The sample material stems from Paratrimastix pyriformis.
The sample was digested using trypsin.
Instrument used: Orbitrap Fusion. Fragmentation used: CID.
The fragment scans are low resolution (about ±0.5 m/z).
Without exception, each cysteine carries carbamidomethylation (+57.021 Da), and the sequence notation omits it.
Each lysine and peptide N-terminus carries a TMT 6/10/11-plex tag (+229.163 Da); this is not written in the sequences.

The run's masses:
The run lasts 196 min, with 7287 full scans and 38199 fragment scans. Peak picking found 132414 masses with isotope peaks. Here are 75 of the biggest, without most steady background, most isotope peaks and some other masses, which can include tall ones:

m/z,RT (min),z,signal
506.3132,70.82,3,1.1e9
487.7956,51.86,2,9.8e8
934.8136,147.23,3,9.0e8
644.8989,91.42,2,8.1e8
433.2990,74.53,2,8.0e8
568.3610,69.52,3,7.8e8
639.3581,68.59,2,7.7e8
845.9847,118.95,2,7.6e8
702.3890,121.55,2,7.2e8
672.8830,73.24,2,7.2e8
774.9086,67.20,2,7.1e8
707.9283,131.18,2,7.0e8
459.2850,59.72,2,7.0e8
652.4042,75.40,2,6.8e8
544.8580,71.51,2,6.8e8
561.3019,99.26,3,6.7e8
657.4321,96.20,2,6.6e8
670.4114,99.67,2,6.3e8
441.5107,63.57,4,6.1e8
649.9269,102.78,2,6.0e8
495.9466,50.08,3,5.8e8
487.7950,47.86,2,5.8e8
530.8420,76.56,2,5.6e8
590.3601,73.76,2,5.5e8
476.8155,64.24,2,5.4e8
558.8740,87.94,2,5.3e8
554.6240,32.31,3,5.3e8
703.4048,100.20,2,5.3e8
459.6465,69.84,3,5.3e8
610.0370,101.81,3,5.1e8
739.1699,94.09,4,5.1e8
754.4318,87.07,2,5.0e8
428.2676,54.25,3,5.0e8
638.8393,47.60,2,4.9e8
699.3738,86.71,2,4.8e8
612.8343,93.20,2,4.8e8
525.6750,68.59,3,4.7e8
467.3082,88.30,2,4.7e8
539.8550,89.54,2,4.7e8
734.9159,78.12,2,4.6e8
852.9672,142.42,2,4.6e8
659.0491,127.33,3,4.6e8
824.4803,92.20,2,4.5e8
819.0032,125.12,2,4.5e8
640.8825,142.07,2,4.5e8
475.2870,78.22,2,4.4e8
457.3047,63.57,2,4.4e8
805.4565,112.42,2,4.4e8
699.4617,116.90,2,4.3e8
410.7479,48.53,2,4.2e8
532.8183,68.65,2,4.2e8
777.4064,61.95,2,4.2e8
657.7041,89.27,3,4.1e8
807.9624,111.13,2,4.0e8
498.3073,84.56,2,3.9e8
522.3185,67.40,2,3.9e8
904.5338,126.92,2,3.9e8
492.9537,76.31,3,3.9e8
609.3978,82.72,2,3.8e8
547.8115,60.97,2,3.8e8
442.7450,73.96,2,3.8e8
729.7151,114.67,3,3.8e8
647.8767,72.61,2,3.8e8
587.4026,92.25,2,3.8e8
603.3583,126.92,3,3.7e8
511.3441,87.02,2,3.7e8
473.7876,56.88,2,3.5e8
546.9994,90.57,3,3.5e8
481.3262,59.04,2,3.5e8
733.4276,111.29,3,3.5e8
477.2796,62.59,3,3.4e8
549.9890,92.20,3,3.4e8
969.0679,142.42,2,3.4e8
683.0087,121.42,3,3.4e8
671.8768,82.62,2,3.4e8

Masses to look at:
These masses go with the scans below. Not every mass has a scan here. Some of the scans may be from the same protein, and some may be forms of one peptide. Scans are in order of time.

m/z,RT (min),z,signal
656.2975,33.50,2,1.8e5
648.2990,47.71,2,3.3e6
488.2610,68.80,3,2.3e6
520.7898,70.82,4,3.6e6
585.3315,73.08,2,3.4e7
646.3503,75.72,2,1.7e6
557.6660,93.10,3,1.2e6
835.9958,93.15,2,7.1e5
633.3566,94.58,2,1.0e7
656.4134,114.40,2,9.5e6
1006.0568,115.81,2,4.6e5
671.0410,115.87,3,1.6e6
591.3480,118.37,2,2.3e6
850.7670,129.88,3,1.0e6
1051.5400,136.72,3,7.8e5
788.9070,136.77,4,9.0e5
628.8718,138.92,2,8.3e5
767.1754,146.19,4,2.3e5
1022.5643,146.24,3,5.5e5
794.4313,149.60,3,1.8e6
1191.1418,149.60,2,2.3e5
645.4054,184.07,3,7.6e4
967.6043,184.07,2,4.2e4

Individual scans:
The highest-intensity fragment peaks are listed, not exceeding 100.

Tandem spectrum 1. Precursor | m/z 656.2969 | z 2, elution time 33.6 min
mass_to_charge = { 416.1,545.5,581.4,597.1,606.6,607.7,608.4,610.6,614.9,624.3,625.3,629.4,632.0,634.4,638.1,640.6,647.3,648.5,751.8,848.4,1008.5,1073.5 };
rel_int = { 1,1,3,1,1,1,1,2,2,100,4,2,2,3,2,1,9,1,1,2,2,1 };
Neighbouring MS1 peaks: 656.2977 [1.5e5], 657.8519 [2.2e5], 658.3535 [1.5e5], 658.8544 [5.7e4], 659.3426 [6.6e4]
Ranked matches: {"DVQM[+15.9949]ECER": 0.90}
From: Splicing factor U2AF 50 kDa subunit (PAPYR_10408, A0ABQ8UD87)
Marked peaks: p-H2O++ = 647.3 | b5 = 848.4 | b6 = 1008.5

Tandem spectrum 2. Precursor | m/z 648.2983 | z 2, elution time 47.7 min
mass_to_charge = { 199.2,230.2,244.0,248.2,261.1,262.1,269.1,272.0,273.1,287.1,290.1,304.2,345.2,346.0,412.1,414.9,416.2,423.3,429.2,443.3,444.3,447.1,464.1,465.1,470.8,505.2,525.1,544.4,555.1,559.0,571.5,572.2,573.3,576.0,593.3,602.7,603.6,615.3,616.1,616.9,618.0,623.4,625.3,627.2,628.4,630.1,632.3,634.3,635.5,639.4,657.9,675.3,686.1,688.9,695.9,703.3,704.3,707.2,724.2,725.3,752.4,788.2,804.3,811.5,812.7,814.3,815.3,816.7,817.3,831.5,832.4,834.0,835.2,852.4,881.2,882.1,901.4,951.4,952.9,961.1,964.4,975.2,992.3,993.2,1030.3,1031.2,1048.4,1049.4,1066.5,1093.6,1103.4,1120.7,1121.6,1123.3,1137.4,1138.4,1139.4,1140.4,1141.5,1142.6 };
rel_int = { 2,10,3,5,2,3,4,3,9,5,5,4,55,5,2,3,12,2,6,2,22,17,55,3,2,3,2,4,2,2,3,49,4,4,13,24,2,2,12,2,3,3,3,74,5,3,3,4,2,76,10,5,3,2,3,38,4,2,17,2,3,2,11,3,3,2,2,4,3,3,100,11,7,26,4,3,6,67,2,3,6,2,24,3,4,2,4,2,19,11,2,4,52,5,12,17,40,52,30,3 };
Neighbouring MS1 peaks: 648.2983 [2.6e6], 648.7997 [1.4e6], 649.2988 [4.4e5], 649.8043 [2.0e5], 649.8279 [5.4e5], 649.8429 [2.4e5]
Ranked matches: {"DVQMECER": 0.99}
From: Splicing factor U2AF 50 kDa subunit (PAPYR_10408, A0ABQ8UD87)
Marked peaks: b5 = 832.4 | p-H2O++ = 639.4 | y7 = 951.4 | y3 = 464.1 | b1 = 345.2 | b7 = 1121.6 | b3 = 572.2 | b4 = 703.3 | y6 = 852.4 | b6 = 992.3 | b2 = 444.3 | y5 = 724.2 | y3-NH3 = 447.1 | y4 = 593.3 | a2 = 416.2 | a5 = 804.3 | y2-NH3 = 287.1 | a3 = 544.4 | b3 13C = 573.3 | y2 = 304.2 | b4 13C = 704.3 | b6 13C = 993.2 | y3 13C = 465.1 | y5-NH3 = 707.2 | b3-NH3 = 555.1 | b5-NH3 = 815.3 | b5-H2O = 814.3 | y5 13C = 725.3 | b7-H2O = 1103.4

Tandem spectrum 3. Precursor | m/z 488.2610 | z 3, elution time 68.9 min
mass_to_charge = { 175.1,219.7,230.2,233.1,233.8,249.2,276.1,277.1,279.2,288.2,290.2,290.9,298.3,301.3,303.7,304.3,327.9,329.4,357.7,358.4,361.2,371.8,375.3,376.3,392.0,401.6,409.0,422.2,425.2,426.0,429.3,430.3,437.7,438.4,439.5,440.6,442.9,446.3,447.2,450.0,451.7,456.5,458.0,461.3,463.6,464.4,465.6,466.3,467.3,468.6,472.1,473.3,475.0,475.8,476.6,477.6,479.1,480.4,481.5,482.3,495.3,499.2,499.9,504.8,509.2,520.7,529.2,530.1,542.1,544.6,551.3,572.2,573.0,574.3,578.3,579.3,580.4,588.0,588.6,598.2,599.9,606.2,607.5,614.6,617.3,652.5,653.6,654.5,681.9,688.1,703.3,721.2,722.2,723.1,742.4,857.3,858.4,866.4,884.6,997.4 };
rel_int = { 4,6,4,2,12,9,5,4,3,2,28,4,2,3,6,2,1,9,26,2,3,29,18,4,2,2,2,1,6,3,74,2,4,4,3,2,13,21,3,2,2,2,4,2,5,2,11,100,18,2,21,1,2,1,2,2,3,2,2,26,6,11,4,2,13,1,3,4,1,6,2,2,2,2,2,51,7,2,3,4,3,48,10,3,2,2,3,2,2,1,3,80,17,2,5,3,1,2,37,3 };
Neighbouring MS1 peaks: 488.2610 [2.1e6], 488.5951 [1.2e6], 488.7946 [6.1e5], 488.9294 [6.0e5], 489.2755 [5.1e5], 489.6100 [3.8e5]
Ranked matches: {"VHLYDCASLR": 0.99}
From: WD-40 repeat protein (PAPYR_7682, A0ABQ8UCF2)
Marked peaks: b2 = 466.3 | y6 = 721.2 | b5++ = 429.3 | b3 = 579.3 | y5 = 606.2 | y7 = 884.6 | b4++ = 371.8 | b3++ = 290.2 | p-H2O+++ = 482.3 | y4 = 446.3 | b2 13C = 467.3 | y3 = 375.3 | y6 13C = 722.2 | b6++ = 509.2 | y7++ = 442.9 | b2++ = 233.8 | y8++ = 499.2 | b1 = 329.4 | b3 13C = 580.4 | y5++ = 303.7 | b4 = 742.4 | y1 = 175.1 | y3 13C = 376.3 | y4 13C = 447.2 | y8 = 997.4 | y6++ = 361.2 | y2 = 288.2

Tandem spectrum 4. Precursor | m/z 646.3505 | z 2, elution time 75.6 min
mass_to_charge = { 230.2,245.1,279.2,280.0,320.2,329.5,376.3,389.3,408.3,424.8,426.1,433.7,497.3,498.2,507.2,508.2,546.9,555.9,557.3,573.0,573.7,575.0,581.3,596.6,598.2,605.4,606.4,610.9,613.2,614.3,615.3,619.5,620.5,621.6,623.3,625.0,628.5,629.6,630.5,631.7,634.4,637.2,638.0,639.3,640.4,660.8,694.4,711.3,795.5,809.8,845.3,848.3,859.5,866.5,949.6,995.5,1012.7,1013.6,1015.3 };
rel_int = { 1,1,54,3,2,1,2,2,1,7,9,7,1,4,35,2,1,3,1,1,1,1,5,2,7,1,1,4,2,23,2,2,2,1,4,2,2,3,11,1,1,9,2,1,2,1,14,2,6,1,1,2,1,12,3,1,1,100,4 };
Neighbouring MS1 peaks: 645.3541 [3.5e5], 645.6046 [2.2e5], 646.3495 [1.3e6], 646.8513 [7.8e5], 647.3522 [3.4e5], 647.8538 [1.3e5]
Ranked matches: {"HTLITAM[+15.9949]PY": 0.99}
From: Uncharacterized protein (PAPYR_11845, A0ABQ8U5D1)
Marked peaks: b7 = 1013.6 | y2 = 279.2 | b7++ = 507.2 | b4 = 694.4 | b6 = 866.5 | p-H2O++ = 637.2 | y3 = 426.1 | y5 = 598.2 | b5 = 795.5 | b3 = 581.3 | b8++ = 555.9 | y6 = 711.3

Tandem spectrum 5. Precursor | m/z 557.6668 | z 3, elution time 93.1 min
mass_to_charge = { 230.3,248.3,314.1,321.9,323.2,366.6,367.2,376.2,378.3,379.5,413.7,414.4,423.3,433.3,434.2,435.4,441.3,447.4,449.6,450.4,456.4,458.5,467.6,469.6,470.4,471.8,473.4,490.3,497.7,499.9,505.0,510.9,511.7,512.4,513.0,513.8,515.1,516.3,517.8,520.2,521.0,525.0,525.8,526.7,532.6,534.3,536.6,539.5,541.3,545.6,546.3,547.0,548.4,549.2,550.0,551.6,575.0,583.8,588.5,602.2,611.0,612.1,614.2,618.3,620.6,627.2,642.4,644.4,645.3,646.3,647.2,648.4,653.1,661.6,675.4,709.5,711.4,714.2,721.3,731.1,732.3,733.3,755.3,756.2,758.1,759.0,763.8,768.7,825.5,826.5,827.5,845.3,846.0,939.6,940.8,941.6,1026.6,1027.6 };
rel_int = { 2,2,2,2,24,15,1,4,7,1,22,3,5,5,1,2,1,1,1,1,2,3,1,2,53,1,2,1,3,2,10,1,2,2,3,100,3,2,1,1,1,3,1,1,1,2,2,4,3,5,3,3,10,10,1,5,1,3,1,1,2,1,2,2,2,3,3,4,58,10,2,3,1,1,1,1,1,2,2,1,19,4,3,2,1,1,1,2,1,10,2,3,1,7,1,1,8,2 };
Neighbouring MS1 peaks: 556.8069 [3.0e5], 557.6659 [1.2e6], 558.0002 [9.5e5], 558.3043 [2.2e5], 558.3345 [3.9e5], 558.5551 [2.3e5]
Ranked matches: {"GAVNALAISPDGK": 0.99}
From: WD-40 repeat protein (PAPYR_7682, A0ABQ8UCF2)
Marked peaks: b9++ = 513.8 | y4 = 645.3 | b8++ = 470.4 | y4++ = 323.2 | b7++ = 413.7 | y5 = 732.3 | y5++ = 366.6 | y4 13C = 646.3 | b7 = 826.5 | b9-H2O++ = 505.0 | y3 = 548.4 | b9 = 1026.6 | b6++ = 378.3 | b8 = 939.6 | y6++ = 423.3 | y2 = 433.3 | y1 = 376.2 | y5 13C = 733.3 | b5 = 642.4 | b9 13C = 1027.6 | b7 13C = 827.5 | b8 13C = 940.8 | y2 13C = 434.2

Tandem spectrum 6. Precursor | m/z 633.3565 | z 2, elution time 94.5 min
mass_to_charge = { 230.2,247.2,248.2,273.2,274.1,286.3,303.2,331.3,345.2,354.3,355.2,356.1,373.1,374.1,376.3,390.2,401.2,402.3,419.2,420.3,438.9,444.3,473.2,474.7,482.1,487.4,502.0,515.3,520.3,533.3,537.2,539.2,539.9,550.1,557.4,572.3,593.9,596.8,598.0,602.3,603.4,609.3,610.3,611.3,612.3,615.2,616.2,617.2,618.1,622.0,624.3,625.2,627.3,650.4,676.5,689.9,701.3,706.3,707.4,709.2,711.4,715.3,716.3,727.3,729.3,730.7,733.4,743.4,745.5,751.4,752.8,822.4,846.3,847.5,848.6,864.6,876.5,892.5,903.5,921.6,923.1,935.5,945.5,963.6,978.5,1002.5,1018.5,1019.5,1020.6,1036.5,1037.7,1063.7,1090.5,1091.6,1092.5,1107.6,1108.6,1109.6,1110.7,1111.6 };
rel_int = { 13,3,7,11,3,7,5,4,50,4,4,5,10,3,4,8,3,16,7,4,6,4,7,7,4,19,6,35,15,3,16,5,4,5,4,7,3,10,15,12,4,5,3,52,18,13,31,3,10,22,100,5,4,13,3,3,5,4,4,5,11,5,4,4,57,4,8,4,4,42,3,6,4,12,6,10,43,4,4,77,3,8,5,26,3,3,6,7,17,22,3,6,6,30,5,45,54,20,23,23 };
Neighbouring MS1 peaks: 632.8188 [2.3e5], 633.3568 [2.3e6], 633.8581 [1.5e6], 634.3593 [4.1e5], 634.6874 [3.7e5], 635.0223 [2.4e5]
Ranked matches: {"DGITLFSGAR": 0.99}
From: WD-40 repeat protein (PAPYR_7682, A0ABQ8UCF2)
Marked peaks: p-H2O++ = 624.3 | y9 = 921.6 | b5 = 729.3 | b1 = 345.2 | b6 = 876.5 | y7 = 751.4 | b3 = 515.3 | b4 = 616.2 | b9 = 1091.6 | b7 = 963.6 | a3 = 487.4 | b8 = 1020.6 | y5 = 537.2 | b2 = 402.3 | y5-NH3 = 520.3 | y6 = 650.4 | y8-NH3 = 847.5 | b5-H2O = 711.4 | y8 = 864.6 | y4-NH3 = 373.1 | a7 = 935.5 | y7-H2O = 733.4 | y4 = 390.2 | b7-H2O = 945.5 | b9 13C = 1092.5 | y3 = 303.2 | y9-H2O = 903.5 | y4-NH3 13C = 374.1 | b8-H2O = 1002.5 | b4 13C = 617.2

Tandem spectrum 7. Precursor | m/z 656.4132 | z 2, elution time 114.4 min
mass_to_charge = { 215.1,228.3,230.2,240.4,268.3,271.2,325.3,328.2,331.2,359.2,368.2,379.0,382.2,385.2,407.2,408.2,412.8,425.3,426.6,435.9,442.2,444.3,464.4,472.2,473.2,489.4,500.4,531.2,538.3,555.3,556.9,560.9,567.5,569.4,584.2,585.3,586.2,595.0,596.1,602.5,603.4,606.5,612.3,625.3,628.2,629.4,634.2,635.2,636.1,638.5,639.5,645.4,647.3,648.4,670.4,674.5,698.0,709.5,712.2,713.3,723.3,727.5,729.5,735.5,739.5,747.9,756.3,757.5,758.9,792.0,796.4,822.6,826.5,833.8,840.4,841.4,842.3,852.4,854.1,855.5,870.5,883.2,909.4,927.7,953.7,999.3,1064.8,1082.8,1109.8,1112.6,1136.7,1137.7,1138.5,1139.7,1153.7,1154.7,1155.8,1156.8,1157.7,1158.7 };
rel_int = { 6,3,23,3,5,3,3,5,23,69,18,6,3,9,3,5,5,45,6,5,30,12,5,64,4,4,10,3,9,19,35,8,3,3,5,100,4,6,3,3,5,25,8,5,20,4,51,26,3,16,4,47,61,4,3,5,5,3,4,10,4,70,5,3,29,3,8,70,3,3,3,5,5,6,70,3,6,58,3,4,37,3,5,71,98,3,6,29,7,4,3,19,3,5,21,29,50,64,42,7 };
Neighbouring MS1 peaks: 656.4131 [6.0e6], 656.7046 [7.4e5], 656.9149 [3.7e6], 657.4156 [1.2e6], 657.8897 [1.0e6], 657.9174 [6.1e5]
Ranked matches: {"ELLATIGPLR": 0.99}
From: Splicing factor U2AF 50 kDa subunit (PAPYR_10408, A0ABQ8UD87)
Marked peaks: b3 = 585.3 | y9 = 953.7 | b7 = 927.7 | b5 = 757.5 | y7 = 727.5 | y8 = 840.4 | b1 = 359.2 | b2 = 472.2 | p-H2O++ = 647.3 | y4-NH3 = 425.3 | b6 = 870.5 | y4 = 442.2 | b5-H2O = 739.5 | a1 = 331.2 | y5 = 555.3 | b9 = 1137.7 | y3-NH3 = 368.2 | b4-H2O = 638.5 | a2 = 444.3 | y5-NH3 = 538.3 | y3 = 385.2 | a5 = 729.5 | b2 13C = 473.2 | b4-H2O 13C = 639.5 | b3 13C = 586.2 | y8 13C = 841.4 | y2-NH3 = 271.2

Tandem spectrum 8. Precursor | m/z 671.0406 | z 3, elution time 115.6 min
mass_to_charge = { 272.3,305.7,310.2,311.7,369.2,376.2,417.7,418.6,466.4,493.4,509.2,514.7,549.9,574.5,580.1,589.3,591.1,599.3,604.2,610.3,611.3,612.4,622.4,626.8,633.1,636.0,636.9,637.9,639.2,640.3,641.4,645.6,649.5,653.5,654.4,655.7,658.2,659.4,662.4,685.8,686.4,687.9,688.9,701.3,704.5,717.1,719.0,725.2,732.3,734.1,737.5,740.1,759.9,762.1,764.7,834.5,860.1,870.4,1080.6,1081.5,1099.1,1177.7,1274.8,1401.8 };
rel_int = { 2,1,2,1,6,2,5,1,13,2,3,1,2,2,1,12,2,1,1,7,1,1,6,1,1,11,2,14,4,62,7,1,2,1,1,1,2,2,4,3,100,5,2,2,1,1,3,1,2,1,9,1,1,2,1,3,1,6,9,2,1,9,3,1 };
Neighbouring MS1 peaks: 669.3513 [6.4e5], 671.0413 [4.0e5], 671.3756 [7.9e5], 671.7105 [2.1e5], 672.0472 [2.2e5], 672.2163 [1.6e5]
Ranked matches: {"PISLPPPPDEEPQLPR": 0.90}
From: Uncharacterized protein (PAPYR_11845, A0ABQ8U5D1)
Marked peaks: y12++ = 686.4 | b4 = 640.3 | y11++ = 637.9 | b7++ = 466.4 | y10++ = 589.3 | y10 = 1177.7 | y9 = 1080.6 | b5 = 737.5 | y5 = 610.3 | b4 13C = 641.4 | b4-H2O = 622.4 | b5++ = 369.2 | b14++ = 870.4 | y11 = 1274.8 | b6 = 834.5 | y9 13C = 1081.5 | y5 13C = 611.3

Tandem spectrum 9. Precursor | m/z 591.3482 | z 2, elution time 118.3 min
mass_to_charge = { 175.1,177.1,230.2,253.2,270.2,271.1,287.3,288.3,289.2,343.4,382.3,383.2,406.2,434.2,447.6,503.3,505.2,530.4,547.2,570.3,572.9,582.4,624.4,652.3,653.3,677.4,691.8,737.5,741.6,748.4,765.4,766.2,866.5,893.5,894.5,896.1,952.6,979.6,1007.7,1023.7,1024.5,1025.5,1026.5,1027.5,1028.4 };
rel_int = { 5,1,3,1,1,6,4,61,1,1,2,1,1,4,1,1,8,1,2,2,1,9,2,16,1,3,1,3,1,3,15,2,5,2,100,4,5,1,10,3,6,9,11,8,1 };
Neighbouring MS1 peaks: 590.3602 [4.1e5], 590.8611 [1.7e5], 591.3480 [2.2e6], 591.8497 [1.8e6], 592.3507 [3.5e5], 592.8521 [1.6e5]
Ranked matches: {"GFAFIELR": 0.99}
From: Splicing factor U2AF 50 kDa subunit (PAPYR_10408, A0ABQ8UD87)
Marked peaks: b6 = 894.5 | y2 = 288.3 | b4 = 652.3 | b5 = 765.4 | b7 = 1007.7 | p-H2O++ = 582.4 | b3 = 505.2 | y2-NH3 = 271.1 | y1 = 175.1 | a6 = 866.5 | b2 = 434.2 | b1 = 287.3 | y6 = 748.4 | a5 = 737.5 | y5 = 677.4 | b5 13C = 766.2 | b4 13C = 653.3

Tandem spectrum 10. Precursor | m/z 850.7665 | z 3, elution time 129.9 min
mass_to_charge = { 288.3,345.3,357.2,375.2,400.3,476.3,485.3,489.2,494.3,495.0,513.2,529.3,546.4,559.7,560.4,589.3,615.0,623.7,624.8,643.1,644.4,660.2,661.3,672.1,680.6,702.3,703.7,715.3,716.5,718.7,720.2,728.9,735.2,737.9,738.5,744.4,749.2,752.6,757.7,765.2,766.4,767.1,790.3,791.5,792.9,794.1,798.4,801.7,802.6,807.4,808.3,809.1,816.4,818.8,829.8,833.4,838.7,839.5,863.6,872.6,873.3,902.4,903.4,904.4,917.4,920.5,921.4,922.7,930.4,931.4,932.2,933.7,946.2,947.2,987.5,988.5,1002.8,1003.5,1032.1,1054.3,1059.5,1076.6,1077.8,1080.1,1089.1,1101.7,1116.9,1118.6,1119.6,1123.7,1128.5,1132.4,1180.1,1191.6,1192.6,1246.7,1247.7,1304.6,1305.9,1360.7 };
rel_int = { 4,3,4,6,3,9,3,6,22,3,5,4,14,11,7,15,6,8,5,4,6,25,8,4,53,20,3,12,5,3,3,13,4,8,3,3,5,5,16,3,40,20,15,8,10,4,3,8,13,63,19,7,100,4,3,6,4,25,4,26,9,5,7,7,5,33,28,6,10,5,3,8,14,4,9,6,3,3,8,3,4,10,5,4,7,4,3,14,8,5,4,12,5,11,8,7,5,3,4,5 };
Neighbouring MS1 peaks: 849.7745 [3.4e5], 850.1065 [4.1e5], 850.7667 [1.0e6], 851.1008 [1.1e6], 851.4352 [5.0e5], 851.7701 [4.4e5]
Ranked matches: {"AVEDATNGMQLDGVIFNGNSLR": 0.99}
From: Splicing factor U2AF 50 kDa subunit (PAPYR_10408, A0ABQ8UD87)
Marked peaks: b6 = 816.4 | y7 = 807.4 | b11++ = 680.6 | b13++ = 766.4 | y8 = 920.5 | b15++ = 872.6 | y6 = 660.2 | b8++ = 494.3 | y7 13C = 808.3 | y7-NH3 = 790.3 | b16++ = 946.2 | b9 = 1118.6 | y5 = 546.4 | b12-H2O++ = 728.9 | b20++ = 1132.4 | b5 = 715.3 | y11 = 1191.6 | b7 = 930.4 | y10 = 1076.6 | b8 = 987.5 | b9 13C = 1119.6 | y6 13C = 661.3 | y11 13C = 1192.6 | y7-NH3 13C = 791.5 | b12++ = 737.9 | b10 = 1246.7 | y3 = 375.2 | y4 = 489.2 | b4 = 644.4 | b8 13C = 988.5 | b5 13C = 716.5 | b7 13C = 931.4 | b10 13C = 1247.7 | y2 = 288.3 | y3-H2O = 357.2 | b2 = 400.3 | b6-H2O = 798.4 | y12 = 1304.6

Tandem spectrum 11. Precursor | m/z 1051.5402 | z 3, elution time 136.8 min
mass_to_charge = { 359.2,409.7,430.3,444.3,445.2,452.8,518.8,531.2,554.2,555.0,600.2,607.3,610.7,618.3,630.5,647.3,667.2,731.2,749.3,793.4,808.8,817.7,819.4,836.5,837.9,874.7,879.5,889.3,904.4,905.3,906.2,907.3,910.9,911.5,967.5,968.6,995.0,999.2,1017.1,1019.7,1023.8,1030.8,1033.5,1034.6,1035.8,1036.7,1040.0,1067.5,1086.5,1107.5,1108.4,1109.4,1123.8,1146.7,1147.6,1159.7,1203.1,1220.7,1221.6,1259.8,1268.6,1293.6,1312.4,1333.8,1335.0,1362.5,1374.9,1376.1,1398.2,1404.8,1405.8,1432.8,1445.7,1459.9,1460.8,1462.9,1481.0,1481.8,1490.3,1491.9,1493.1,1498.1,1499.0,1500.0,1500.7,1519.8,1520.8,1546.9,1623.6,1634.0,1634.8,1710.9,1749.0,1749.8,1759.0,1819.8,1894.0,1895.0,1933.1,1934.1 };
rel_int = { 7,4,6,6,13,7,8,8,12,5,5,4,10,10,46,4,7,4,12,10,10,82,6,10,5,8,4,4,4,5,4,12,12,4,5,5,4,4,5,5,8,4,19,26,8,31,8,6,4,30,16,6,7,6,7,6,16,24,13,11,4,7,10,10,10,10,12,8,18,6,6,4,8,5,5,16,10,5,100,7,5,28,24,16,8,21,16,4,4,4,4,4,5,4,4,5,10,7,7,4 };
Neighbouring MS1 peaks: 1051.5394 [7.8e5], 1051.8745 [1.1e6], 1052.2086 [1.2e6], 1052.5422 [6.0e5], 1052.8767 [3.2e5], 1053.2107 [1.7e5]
Ranked matches: {"EATSMSAEAILADSTADLIEQEKDR": 0.99}
From: WD-40 repeat protein (PAPYR_7682, A0ABQ8UCF2)
Marked peaks: y12++ = 817.7 | y8++ = 630.5 | b8 = 1036.7 | b9 = 1107.5 | b10 = 1220.7 | b13 = 1519.8 | y6 = 1033.5 | b13 13C = 1520.8 | b9 13C = 1108.4 | y20++ = 1203.1 | b10 13C = 1221.6 | y14++ = 910.9 | y9 = 1374.9 | b7 = 907.3 | b5 = 749.3 | b9++ = 554.2 | y8 = 1259.8 | b4 = 618.3 | b6 = 836.5 | y23++ = 1362.5 | b17 = 1894.0 | b11 13C = 1335.0 | b11 = 1333.8 | b24-H2O++ = 1481.0 | b8++ = 518.8 | y10 = 1445.7 | y16++ = 1023.8 | y9 13C = 1376.1 | b3 = 531.2 | b17 13C = 1895.0 | y15 = 1933.1 | y5++ = 452.8 | y18++ = 1123.8 | b1 = 359.2 | b12 = 1404.8 | b12 13C = 1405.8 | y7 = 1146.7 | b2 = 430.3 | y13 = 1749.0 | y14 = 1819.8 | y11 = 1546.9 | y13 13C = 1749.8 | y3 = 647.3 | y12 = 1634.0 | y15 13C = 1934.1 | y5 = 904.4

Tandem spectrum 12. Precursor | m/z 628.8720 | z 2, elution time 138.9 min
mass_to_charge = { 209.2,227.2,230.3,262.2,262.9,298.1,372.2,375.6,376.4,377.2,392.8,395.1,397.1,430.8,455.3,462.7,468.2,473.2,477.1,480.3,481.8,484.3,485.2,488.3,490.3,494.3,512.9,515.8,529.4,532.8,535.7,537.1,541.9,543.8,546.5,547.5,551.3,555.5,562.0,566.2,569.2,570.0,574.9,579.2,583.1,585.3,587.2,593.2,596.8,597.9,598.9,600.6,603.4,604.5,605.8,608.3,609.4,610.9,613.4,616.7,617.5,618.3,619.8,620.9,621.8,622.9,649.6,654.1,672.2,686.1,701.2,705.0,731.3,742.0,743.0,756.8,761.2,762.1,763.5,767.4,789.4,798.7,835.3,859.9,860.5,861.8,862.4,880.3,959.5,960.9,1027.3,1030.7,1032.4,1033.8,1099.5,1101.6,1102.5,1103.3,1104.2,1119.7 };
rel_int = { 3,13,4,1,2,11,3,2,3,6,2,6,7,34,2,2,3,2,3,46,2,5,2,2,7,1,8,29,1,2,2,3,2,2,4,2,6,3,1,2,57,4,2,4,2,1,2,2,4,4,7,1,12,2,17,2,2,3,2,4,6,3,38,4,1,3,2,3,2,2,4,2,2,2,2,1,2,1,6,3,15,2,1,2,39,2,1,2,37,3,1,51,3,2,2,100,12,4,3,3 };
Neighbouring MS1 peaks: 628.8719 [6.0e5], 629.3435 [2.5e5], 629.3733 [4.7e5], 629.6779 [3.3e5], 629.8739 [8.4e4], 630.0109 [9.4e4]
Ranked matches: {"FIIWAVAAH": 0.99}
From: WD-40 repeat protein (PAPYR_7682, A0ABQ8UCF2)
Marked peaks: b8 = 1101.6 | b7 = 1030.7 | b5 = 860.5 | p-H2O++ = 619.8 | b6 = 959.5 | b4 = 789.4 | y2 = 227.2 | b3 = 603.4 | b8 13C = 1102.5 | y3 = 298.1 | b2 = 490.3 | b1 = 377.2 | y2-H2O = 209.2 | y5 = 468.2 | y7 = 767.4 | b3 13C = 604.5

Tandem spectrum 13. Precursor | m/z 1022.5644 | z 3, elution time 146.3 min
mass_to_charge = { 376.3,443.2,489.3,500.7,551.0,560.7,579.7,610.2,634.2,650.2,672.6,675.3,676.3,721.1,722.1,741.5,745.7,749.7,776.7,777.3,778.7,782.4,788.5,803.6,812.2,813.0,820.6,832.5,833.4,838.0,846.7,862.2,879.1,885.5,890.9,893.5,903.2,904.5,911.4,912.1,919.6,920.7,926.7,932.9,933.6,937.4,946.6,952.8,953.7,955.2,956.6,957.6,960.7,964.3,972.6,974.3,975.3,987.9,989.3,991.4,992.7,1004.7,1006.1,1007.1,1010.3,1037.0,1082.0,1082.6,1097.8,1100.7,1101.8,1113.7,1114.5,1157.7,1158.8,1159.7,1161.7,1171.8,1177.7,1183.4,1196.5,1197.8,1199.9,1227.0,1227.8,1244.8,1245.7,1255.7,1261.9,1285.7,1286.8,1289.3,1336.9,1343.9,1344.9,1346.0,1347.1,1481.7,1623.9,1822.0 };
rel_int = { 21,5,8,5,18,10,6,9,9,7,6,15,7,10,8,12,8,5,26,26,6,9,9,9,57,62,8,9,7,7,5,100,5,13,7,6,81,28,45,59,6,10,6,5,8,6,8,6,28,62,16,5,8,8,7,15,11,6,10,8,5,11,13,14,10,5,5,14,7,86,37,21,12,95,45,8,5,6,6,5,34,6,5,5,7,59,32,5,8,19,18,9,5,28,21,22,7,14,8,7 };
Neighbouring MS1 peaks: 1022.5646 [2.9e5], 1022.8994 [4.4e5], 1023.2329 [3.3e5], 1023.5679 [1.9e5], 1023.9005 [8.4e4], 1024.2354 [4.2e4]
Ranked matches: {"ADEVTSAPIGDPVAAVVSGPTNLDALK": 0.99}
From: Uncharacterized protein (PAPYR_4230, A0ABQ8USV1)
Marked peaks: b16++ = 862.2 | y9 = 1157.7 | y8 = 1100.7 | b18++ = 955.2 | y10 = 1244.8 | b15++ = 812.2 | b17++ = 911.4 | y9 13C = 1158.8 | y8 13C = 1101.8 | b23++ = 1196.5 | y10 13C = 1245.7 | y11 = 1343.9 | b14++ = 777.3 | b26++ = 1346.0 | y1 = 376.3 | b9 = 1113.7 | y11 13C = 1344.9 | b11 = 1285.7 | b11 13C = 1286.8 | y8++ = 551.0 | b13 = 1481.7 | b7-H2O = 885.5 | b13++ = 741.5 | b9 13C = 1114.5 | y5 = 788.5 | b15-H2O++ = 803.6 | b25++ = 1289.3 | b6 = 832.5 | b15 = 1623.9 | y2 = 489.3 | a8 = 972.6 | b17 = 1822.0 | y10-NH3 = 1227.8 | y11++ = 672.6 | b26-H2O++ = 1336.9

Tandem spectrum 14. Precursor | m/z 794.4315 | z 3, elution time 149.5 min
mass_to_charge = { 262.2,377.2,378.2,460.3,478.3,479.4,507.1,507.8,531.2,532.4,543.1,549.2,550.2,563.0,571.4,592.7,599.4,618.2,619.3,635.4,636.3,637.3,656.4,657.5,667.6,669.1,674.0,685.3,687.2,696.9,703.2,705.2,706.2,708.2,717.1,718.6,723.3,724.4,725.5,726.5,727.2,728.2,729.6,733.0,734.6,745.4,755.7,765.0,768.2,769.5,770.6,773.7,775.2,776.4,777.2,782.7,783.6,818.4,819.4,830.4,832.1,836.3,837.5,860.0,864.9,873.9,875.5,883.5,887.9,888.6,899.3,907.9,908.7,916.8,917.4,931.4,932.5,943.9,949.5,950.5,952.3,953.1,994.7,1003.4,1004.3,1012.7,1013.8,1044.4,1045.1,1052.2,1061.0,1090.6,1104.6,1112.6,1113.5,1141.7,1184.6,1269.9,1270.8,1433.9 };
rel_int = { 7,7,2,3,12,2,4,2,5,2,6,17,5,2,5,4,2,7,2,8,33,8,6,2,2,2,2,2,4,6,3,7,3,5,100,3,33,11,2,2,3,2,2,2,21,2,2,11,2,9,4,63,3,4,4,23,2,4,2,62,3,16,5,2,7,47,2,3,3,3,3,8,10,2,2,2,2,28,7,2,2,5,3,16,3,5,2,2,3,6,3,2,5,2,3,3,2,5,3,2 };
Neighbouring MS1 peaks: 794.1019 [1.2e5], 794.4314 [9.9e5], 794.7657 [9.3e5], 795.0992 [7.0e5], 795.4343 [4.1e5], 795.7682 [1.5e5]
Ranked matches: {"SLLLLNEEQYLLSSATDSR": 0.99}
From: WD-40 repeat protein (PAPYR_7682, A0ABQ8UCF2)
Marked peaks: b10++ = 717.1 | b11++ = 773.7 | b12++ = 830.4 | b13++ = 873.9 | y7 = 723.3 | y6 = 636.3 | b15-H2O++ or b15-NH3++ = 943.9 | y5 = 549.2 | y8 = 836.3 | b16++ = 1003.4 | y4 = 478.3 | y7 13C = 724.4 | b5 = 769.5 | y6 13C = 637.3 | b9++ = 635.4 | y2 = 262.2 | y9 = 949.5 | y6-H2O = 618.2 | y3 = 377.2 | b4 = 656.4 | y5 13C = 550.2 | y8 13C = 837.5 | b7 = 1012.7 | y5-H2O = 531.2 | y8-H2O = 818.4 | b5 13C = 770.6 | b6 = 883.5 | b8 = 1141.7 | y4 13C = 479.4 | y10 = 1112.6 | b4 13C = 657.5 | y9 13C = 950.5 | b7 13C = 1013.8 | y5-H2O 13C = 532.4 | y3 13C = 378.2

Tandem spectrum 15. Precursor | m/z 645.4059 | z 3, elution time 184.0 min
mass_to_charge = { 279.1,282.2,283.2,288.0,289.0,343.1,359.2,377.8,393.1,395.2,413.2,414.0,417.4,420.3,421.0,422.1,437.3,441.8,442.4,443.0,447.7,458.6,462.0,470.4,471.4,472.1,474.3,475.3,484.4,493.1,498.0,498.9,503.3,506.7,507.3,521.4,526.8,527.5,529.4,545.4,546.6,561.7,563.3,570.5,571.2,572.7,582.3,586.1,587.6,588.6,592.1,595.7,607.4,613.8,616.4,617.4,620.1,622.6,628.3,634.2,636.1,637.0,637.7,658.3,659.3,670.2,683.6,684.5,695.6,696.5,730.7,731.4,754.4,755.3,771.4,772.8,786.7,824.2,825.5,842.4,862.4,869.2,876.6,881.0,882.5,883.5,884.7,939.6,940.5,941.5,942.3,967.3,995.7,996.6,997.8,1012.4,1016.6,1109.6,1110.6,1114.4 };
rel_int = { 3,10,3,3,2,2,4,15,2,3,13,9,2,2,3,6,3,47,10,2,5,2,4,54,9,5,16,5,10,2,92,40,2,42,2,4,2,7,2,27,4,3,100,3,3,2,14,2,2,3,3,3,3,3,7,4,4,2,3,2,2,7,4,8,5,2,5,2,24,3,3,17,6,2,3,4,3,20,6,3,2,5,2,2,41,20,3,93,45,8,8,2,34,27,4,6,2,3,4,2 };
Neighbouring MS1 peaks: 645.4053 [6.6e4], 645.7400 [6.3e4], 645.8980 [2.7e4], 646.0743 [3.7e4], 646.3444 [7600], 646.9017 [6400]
Ranked matches: {"NILLAAGIPALLADALR": 0.99}
From: Uncharacterized protein (PAPYR_4230, A0ABQ8USV1)
Marked peaks: y9 = 939.6 | y9++ = 470.4 | y9 13C = 940.5 | b7 = 882.5 | b8 = 995.7 | y5 = 545.4 | b12++ = 695.6 | b7 13C = 883.5 | b15++ = 824.2 | y4 = 474.3 | y6 = 658.3 | y4 13C = 475.3 | b4 = 683.6 | b3 = 570.5 | b4 13C = 684.5

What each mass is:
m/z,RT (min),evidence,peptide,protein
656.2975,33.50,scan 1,DVQM[+15.9949]ECER,Splicing factor U2AF 50 kDa subunit (A0ABQ8UD87)
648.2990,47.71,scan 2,DVQMECER,Splicing factor U2AF 50 kDa subunit (A0ABQ8UD87)
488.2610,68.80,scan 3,VHLYDCASLR,WD-40 repeat protein (A0ABQ8UCF2)
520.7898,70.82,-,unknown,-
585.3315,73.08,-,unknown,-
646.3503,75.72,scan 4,HTLITAM[+15.9949]PY,Uncharacterized protein (A0ABQ8U5D1)
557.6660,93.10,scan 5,GAVNALAISPDGK,WD-40 repeat protein (A0ABQ8UCF2)
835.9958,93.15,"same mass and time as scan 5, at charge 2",GAVNALAISPDGK,WD-40 repeat protein (A0ABQ8UCF2)
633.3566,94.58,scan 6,DGITLFSGAR,WD-40 repeat protein (A0ABQ8UCF2)
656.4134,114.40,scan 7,ELLATIGPLR,Splicing factor U2AF 50 kDa subunit (A0ABQ8UD87)
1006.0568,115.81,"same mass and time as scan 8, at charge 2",PISLPPPPDEEPQLPR,Uncharacterized protein (A0ABQ8U5D1)
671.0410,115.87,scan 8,PISLPPPPDEEPQLPR,Uncharacterized protein (A0ABQ8U5D1)
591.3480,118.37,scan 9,GFAFIELR,Splicing factor U2AF 50 kDa subunit (A0ABQ8UD87)
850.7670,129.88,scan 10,AVEDATNGMQLDGVIFNGNSLR,Splicing factor U2AF 50 kDa subunit (A0ABQ8UD87)
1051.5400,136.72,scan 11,EATSMSAEAILADSTADLIEQEKDR,WD-40 repeat protein (A0ABQ8UCF2)
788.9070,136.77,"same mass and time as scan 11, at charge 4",EATSMSAEAILADSTADLIEQEKDR,WD-40 repeat protein (A0ABQ8UCF2)
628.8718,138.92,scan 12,FIIWAVAAH,WD-40 repeat protein (A0ABQ8UCF2)
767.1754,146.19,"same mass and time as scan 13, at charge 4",ADEVTSAPIGDPVAAVVSGPTNLDALK,Uncharacterized protein (A0ABQ8USV1)
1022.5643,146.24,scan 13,ADEVTSAPIGDPVAAVVSGPTNLDALK,Uncharacterized protein (A0ABQ8USV1)
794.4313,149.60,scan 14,SLLLLNEEQYLLSSATDSR,WD-40 repeat protein (A0ABQ8UCF2)
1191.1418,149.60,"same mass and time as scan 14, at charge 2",SLLLLNEEQYLLSSATDSR,WD-40 repeat protein (A0ABQ8UCF2)
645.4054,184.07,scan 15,NILLAAGIPALLADALR,Uncharacterized protein (A0ABQ8USV1)
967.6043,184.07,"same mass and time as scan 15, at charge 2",NILLAAGIPALLADALR,Uncharacterized protein (A0ABQ8USV1)

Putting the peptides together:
- Scans 1, 2, 7, 9 and 10: 4 peptides of Splicing factor U2AF 50 kDa subunit (PAPYR_10408, A0ABQ8UD87). These scans cover residues 286-315, 472-481 and 597-604 of its 701 residues.
- Scans 3, 5, 6, 11, 12 and 14: 6 peptides of WD-40 repeat protein (PAPYR_7682, A0ABQ8UCF2). These scans cover residues 291-300, 353-380, 387-411, 492-501 and 556-568 of its 973 residues.
- Scans 4 and 8: 2 peptides of Uncharacterized protein (PAPYR_11845, A0ABQ8U5D1). These scans cover residues 2-17 and 162-170 of its 248 residues.
- Scans 13 and 15: 2 peptides of Uncharacterized protein (PAPYR_4230, A0ABQ8USV1). These scans cover residues 7-33 and 189-205 of its 380 residues.